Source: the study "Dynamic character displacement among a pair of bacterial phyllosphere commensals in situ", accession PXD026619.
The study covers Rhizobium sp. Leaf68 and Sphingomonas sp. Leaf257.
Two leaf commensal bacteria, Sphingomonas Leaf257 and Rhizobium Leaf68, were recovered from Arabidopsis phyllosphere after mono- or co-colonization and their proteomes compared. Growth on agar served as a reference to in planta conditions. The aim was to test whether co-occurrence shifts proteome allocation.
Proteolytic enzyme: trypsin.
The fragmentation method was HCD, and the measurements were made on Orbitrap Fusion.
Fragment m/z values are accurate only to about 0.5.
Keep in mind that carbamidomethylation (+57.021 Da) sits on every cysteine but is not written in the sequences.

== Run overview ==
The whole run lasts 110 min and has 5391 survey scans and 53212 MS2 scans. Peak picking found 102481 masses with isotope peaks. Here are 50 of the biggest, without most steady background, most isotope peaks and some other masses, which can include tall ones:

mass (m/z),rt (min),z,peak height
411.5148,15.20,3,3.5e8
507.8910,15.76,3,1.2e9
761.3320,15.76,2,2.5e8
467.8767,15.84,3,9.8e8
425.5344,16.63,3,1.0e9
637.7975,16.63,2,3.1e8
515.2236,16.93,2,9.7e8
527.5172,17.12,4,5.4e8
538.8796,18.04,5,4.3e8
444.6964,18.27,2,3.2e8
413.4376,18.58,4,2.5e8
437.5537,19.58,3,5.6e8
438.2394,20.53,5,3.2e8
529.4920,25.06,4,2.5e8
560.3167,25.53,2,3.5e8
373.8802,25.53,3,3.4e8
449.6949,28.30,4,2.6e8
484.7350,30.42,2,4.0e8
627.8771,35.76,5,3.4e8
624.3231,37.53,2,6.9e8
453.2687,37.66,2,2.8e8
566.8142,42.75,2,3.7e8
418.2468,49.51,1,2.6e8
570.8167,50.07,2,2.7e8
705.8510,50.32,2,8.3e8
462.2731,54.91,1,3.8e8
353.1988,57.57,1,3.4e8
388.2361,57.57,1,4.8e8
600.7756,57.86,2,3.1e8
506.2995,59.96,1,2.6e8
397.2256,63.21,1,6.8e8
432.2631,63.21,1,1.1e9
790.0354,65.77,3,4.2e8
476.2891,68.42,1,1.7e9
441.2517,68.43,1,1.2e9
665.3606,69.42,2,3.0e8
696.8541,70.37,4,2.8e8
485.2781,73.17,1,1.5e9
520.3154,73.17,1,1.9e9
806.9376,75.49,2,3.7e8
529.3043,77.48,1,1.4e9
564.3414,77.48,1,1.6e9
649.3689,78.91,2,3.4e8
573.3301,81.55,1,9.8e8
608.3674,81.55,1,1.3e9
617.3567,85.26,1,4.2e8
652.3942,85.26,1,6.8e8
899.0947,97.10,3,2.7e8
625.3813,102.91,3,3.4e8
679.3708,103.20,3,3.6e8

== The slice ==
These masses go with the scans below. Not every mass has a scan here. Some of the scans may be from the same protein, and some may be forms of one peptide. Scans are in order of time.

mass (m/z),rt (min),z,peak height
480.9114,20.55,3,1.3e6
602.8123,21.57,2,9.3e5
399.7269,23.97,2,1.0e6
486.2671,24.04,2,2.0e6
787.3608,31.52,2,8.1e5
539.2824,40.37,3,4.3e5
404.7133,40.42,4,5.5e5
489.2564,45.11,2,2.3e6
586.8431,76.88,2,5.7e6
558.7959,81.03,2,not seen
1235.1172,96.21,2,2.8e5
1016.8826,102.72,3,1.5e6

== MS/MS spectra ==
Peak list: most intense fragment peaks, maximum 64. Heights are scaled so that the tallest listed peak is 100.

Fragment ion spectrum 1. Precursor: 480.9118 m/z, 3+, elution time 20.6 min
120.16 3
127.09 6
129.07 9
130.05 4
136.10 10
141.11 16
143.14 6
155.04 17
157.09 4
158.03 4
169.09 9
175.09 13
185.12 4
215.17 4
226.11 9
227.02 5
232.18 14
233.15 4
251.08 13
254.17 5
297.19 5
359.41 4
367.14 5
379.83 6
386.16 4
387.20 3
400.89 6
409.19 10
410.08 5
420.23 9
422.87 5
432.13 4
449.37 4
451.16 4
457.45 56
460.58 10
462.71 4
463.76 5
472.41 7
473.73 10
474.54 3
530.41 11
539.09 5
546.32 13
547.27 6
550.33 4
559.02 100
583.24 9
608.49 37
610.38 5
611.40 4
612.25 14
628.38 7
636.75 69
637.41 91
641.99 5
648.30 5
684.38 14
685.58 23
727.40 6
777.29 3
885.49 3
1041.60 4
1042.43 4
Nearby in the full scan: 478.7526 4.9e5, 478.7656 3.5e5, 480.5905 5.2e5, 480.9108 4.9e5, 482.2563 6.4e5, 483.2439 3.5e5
Rank 1: APGVGIERDQGEGR, probability 0.99
Protein: TonB-dependent receptor (N4G62_13170, A0ABU5LSS0, Sphingomonas sanguinis)
Explained peaks: 175.09: y1 | 232.18: y2 | 546.32: y5 | 409.19: y7^2 | 473.73: y8^2 | 530.41: y9^2 | 559.02: y10^2 | 608.49: y11^2 | 636.75: y12^2 | 685.58: y13^2 | 457.45: y13^3 | 169.09: b2 | 226.11: b3 | 157.09: y1-H2O | 215.17: y2-NH3 | 141.11: a2 | 297.19: a4 | 547.27: y5 M+1

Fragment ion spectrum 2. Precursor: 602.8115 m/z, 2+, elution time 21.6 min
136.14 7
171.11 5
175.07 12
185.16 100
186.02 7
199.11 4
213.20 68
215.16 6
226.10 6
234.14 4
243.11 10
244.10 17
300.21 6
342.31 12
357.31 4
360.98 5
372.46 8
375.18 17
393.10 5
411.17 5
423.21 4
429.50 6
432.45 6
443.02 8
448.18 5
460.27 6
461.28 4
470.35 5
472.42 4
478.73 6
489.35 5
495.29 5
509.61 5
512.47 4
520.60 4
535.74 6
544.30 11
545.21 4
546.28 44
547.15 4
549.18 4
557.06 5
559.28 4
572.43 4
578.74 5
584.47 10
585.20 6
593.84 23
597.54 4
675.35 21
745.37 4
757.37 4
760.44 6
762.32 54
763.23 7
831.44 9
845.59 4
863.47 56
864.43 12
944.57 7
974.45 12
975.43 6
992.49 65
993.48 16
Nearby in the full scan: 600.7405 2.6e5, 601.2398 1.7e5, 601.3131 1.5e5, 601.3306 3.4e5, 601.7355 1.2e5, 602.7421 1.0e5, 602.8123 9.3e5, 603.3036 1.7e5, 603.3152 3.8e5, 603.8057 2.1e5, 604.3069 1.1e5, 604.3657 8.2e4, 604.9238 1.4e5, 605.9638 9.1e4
Rank 1: VLETSEGNTVR, probability 0.99
Protein: TonB-dependent receptor (N4G62_13170, A0ABU5LSS0, Sphingomonas sanguinis)
Explained peaks: 175.07: y1 | 375.18: y3 | 489.35: y4 | 546.28: y5 | 675.35: y6 | 762.32: y7 | 863.47: y8 | 992.49: y9 | 213.20: b2 | 342.31: b3 | 357.31: y3-H2O | 745.37: y7-NH3 | 974.45: y9-H2O | 544.30: y10-H2O^2 | 185.16: a2 | 593.84: parent-H2O^2 | 547.15: y5 M+1 | 763.23: y7 M+1 | 864.43: y8 M+1 | 993.48: y9 M+1

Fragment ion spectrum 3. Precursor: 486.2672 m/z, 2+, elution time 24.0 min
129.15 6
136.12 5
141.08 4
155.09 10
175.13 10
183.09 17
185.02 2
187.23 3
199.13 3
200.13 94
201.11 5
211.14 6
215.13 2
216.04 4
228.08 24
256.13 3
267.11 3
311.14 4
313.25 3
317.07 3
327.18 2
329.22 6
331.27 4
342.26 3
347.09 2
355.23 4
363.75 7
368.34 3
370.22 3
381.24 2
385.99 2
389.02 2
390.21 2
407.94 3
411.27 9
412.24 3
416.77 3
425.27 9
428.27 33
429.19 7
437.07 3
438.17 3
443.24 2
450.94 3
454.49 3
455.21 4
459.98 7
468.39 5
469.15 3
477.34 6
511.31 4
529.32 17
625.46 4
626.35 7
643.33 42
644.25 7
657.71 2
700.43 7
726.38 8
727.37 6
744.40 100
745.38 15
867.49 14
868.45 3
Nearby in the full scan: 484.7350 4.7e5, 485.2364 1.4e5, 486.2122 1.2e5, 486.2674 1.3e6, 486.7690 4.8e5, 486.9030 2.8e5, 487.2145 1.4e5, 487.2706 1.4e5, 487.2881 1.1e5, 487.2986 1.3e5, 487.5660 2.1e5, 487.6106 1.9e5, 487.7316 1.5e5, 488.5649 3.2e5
Rank 1: NLTNTPGVR, probability 0.99
Protein: TonB-dependent receptor (N4G62_13170, A0ABU5LSS0, Sphingomonas sanguinis)
Explained peaks: 175.13: y1 | 331.27: y3 | 428.27: y4 | 529.32: y5 | 643.33: y6 | 744.40: y7 | 228.08: b2 | 329.22: b3 | 443.24: b4 | 411.27: y4-NH3 | 511.31: y5-H2O | 626.35: y6-NH3 | 726.38: y7-H2O | 211.14: b2-NH3 | 311.14: b3-H2O | 425.27: b4-H2O | 200.13: a2 | 412.24: y4-NH3 M+1 | 429.19: y4 M+1 | 644.25: y6 M+1 | 745.38: y7 M+1

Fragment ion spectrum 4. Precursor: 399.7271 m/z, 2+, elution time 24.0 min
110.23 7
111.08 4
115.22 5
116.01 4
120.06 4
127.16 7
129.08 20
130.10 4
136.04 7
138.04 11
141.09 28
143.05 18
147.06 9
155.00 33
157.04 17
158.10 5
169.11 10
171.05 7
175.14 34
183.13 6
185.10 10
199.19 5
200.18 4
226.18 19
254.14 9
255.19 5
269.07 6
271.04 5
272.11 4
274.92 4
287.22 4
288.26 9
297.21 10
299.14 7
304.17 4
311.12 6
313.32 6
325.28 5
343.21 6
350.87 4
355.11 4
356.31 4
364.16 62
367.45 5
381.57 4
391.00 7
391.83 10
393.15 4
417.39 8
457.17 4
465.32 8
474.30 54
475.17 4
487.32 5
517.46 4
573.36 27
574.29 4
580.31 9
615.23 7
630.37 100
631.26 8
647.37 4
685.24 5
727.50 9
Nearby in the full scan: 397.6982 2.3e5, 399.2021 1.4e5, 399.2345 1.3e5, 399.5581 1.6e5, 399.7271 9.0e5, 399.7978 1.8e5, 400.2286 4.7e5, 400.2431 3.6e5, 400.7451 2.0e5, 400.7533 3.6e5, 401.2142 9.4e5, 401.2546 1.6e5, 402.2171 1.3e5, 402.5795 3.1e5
Compared with scan 1, this peptide measures about 642.27 Da lighter. Recurring here: that scan's b2, b3 and y1.
Rank 1: APGVGIER, probability 0.98
Protein: TonB-dependent receptor (N4G62_13170, A0ABU5LSS0, Sphingomonas sanguinis)
Explained peaks: 175.14: y1 | 304.17: y2 | 417.39: y3 | 474.30: y4 | 573.36: y5 | 630.37: y6 | 727.50: y7 | 169.11: b2 | 226.18: b3 | 325.28: b4 | 157.04: y1-H2O | 141.09: a2 | 297.21: a4 | 364.16: y7^2 or b5-H2O | 475.17: y4 M+1 | 574.29: y5 M+1 | 631.26: y6 M+1

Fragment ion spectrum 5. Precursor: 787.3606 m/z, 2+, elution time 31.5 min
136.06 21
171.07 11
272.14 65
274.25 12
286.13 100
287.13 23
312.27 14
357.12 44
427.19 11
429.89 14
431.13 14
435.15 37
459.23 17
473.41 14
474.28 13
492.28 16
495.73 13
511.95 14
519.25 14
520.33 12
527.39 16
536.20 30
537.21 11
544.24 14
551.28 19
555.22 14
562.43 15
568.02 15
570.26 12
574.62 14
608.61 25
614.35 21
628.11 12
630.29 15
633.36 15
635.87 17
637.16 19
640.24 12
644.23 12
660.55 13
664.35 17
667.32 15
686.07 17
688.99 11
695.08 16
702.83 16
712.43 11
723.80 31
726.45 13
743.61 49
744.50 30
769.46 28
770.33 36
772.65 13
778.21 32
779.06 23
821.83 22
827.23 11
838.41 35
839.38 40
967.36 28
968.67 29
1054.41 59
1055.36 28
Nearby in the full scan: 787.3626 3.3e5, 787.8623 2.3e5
Rank 1: ADVAYSESSQTYPR, probability 0.98
Protein: TonB-dependent receptor (N4G62_13170, A0ABU5LSS0, Sphingomonas sanguinis)
Explained peaks: 272.14: y2 | 435.15: y3 | 536.20: y4 | 664.35: y5 | 838.41: y7 | 967.36: y8 | 1054.41: y9 | 286.13: b3 | 357.12: b4 | 492.28: a5 | 778.21: parent-H2O^2 | 136.06: immonium Y | 537.21: y4 M+1 | 1055.36: y9 M+1

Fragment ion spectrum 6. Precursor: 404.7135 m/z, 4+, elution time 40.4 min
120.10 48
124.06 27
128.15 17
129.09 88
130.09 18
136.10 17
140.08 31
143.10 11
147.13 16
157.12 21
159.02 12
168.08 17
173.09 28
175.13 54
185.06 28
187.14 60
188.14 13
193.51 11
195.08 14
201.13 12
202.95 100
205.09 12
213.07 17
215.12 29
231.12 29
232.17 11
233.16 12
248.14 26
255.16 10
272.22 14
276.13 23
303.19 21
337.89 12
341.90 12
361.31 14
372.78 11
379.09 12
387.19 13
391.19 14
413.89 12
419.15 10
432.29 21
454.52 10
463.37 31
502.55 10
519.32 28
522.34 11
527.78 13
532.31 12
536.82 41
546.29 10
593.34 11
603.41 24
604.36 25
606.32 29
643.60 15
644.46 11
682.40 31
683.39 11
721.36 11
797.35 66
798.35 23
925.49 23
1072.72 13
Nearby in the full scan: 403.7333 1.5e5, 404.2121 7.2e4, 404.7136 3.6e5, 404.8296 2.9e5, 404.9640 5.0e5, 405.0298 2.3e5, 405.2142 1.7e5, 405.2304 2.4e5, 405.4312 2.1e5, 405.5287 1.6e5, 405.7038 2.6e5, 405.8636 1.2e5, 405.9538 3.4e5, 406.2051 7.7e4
Rank 1: VTETLFKDYDTKR, probability 0.99
Protein: a variant or close relative of TonB-dependent receptor (N4G62_13170, A0ABU5LSS0, Sphingomonas sanguinis)
Explained peaks: 175.13: y1 | 303.19: y2 | 202.95: y3^2 | 519.32: y4 | 682.40: y5 | 341.90: y5^2 | 797.35: y6 | 925.49: y7 | 463.37: y7^2 | 536.82: y8^2 | 593.34: y9^2 | 201.13: b2 | 721.36: b12^2 | 157.12: y1-H2O | 173.09: a2 | 120.10: immonium F | 136.10: immonium Y | 683.39: y5 M+1 | 798.35: y6 M+1

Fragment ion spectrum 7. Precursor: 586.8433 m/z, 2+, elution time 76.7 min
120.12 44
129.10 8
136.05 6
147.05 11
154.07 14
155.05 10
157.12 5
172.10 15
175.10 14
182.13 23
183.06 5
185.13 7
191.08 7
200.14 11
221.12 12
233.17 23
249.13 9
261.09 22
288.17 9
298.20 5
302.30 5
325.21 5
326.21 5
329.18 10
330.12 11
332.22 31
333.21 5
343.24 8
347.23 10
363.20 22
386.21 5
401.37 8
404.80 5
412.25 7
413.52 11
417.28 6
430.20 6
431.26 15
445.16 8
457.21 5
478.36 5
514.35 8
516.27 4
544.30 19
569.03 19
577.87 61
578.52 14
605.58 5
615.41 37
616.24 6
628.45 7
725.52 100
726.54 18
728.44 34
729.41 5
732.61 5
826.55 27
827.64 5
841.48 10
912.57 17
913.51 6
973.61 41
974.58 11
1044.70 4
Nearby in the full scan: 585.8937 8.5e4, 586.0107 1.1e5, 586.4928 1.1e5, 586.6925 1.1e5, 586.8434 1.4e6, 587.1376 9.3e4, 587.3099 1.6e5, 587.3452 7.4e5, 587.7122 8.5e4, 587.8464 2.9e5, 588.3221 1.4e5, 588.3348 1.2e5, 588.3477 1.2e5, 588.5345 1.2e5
Rank 1: QAFTPNLILR, probability 0.99
Protein: TonB-dependent receptor (N4G62_13170, A0ABU5LSS0, Sphingomonas sanguinis)
Explained peaks: 175.10: y1 | 288.17: y2 | 401.37: y3 | 514.35: y4 | 628.45: y5 | 725.52: y6 | 363.20: y6^2 | 826.55: y7 | 973.61: y8 | 1044.70: y9 | 200.14: b2 | 347.23: b3 | 157.12: y1-H2O | 404.80: y7-H2O^2 | 478.36: y8-H2O^2 | 182.13: b2-H2O | 329.18: b3-H2O | 330.12: b3-NH3 | 430.20: b4-H2O | 431.26: b4-NH3 | 172.10: a2 | 577.87: parent-H2O^2 | 120.12: immonium F | 726.54: y6 M+1 | 827.64: y7 M+1 | 974.58: y8 M+1

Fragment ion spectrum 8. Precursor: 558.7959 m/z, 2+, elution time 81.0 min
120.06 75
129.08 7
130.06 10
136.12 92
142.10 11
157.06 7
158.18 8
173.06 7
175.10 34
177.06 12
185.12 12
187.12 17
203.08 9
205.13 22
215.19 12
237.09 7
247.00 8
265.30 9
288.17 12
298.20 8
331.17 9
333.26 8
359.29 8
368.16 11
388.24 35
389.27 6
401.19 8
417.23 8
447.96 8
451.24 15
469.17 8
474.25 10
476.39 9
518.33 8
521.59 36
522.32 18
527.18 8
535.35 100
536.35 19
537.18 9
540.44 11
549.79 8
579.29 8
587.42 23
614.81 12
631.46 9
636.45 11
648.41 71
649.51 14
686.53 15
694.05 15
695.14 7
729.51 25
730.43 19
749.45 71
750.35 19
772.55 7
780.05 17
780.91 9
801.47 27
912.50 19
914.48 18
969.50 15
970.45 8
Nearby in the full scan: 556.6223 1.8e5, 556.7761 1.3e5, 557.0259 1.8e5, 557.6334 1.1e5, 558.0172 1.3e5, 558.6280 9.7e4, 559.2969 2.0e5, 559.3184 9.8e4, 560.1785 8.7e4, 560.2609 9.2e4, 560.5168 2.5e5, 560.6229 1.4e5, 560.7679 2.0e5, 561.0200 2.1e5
Rank 1: FGYTLFGGVR, probability 0.99
Protein: TonB-dependent receptor (N4G62_13170, A0ABU5LSS0, Sphingomonas sanguinis)
Explained peaks: 175.10: y1 | 331.17: y3 | 388.24: y4 | 535.35: y5 | 648.41: y6 | 749.45: y7 | 912.50: y8 | 969.50: y9 | 205.13: b2 | 368.16: b3 | 469.17: b4 | 729.51: b6 | 157.06: y1-H2O | 518.33: y5-NH3 | 187.12: b2-H2O | 451.24: b4-H2O | 177.06: a2 | 914.48: a9 | 549.79: parent-H2O^2 | 136.12: immonium Y | 389.27: y4 M+1 | 536.35: y5 M+1 | 649.51: y6 M+1 | 750.35: y7 M+1 | 970.45: y9 M+1

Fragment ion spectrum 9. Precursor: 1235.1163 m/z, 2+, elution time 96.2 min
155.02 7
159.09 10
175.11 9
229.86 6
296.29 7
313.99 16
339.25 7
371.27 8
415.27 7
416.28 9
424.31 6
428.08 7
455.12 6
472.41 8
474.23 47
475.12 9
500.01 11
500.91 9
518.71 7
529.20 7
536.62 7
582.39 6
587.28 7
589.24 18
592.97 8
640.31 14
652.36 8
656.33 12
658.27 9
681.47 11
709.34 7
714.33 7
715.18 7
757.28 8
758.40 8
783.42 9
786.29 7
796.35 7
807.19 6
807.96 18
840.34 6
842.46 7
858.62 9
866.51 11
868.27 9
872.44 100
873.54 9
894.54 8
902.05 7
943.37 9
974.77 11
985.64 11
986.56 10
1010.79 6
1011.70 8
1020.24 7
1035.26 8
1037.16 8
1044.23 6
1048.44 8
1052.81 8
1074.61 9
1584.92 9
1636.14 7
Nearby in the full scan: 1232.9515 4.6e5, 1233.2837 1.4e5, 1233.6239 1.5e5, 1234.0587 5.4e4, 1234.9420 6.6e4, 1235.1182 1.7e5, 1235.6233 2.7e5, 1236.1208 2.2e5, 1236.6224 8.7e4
Rank 1: GAPSEWSAVSVDGIQIPSVDPTTR, probability 0.90
Protein: a variant or close relative of TonB-dependent receptor (N4G62_13170, A0ABU5LSS0, Sphingomonas sanguinis)
Explained peaks: 175.11: y1 | 474.23: y4 | 589.24: y5 | 872.44: y8 | 985.64: y9 | 1584.92: y15 | 842.46: y16^2 | 786.29: b8 | 424.31: b5-H2O | 159.09: immonium W | 475.12: y4 M+1 | 873.54: y8 M+1

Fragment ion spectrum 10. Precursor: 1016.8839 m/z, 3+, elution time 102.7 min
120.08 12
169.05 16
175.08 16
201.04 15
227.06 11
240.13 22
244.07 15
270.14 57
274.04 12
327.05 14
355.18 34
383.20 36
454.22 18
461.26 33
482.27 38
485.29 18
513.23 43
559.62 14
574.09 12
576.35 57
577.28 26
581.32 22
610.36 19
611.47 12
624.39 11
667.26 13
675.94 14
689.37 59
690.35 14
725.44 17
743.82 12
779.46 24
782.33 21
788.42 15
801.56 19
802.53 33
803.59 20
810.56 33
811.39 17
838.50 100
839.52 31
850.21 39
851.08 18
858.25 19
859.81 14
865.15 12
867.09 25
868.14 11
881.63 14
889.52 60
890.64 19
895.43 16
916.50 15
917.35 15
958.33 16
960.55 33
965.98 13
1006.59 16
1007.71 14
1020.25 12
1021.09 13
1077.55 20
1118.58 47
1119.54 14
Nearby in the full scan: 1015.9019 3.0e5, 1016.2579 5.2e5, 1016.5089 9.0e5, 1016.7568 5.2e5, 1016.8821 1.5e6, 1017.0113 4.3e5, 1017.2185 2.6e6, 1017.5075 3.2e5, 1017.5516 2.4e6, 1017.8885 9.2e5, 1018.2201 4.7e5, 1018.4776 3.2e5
Rank 1: GR[Methyl]PVSLTLPAASGEPGDIVVTGASLLDNTAR, probability 0.80
Protein: TonB-dependent receptor (N4G62_13170, A0ABU5LSS0, Sphingomonas sanguinis), if the peptide is right
Explained peaks: 175.08: y1 | 461.26: y4 | 576.35: y5 | 689.37: y6 | 802.53: y7 | 889.52: y8 | 960.55: y9 | 1118.58: y11 | 850.21: y17^2 | 624.39: b6 | 725.44: b7 | 838.50: b8 | 1006.59: b10 | 1077.55: b11 | 675.94: b14^2 | 810.56: b17^2 | 867.09: b18^2 | 916.50: b19^2 | 965.98: b20^2 | 801.56: y16^2 or b17-H2O^2 | 577.28: y5 M+1 | 690.35: y6 M+1 | 803.59: y7 M+1 | 839.52: b8 M+1 | 890.64: y8 M+1 | 1119.54: y11 M+1

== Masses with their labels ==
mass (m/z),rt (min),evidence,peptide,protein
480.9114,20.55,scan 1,APGVGIERDQGEGR,TonB-dependent receptor (A0ABU5LSS0)
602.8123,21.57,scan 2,VLETSEGNTVR,TonB-dependent receptor (A0ABU5LSS0)
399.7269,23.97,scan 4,APGVGIER,TonB-dependent receptor (A0ABU5LSS0)
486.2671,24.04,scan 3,NLTNTPGVR,TonB-dependent receptor (A0ABU5LSS0)
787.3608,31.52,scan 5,ADVAYSESSQTYPR,TonB-dependent receptor (A0ABU5LSS0)
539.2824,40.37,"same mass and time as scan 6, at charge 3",VTETLFKDYDTKR,a variant or close relative of TonB-dependent receptor (A0ABU5LSS0)
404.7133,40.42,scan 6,VTETLFKDYDTKR,a variant or close relative of TonB-dependent receptor (A0ABU5LSS0)
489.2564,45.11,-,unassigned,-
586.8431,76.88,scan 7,QAFTPNLILR,TonB-dependent receptor (A0ABU5LSS0)
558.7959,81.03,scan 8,FGYTLFGGVR,TonB-dependent receptor (A0ABU5LSS0)
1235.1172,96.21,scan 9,GAPSEWSAVSVDGIQIPSVDPTTR,a variant or close relative of TonB-dependent receptor (A0ABU5LSS0)
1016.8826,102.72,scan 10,GR[Methyl]PVSLTLPAASGEPGDIVVTGASLLDNTAR (uncertain),"TonB-dependent receptor (A0ABU5LSS0), if the peptide is right"

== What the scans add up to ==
- Scans 1, 2, 3, 4, 5, 6, 7, 8 and 9: 9 peptides of TonB-dependent receptor (N4G62_13170, A0ABU5LSS0, Sphingomonas sanguinis) or of its close relatives. Scan 10 may belong here too.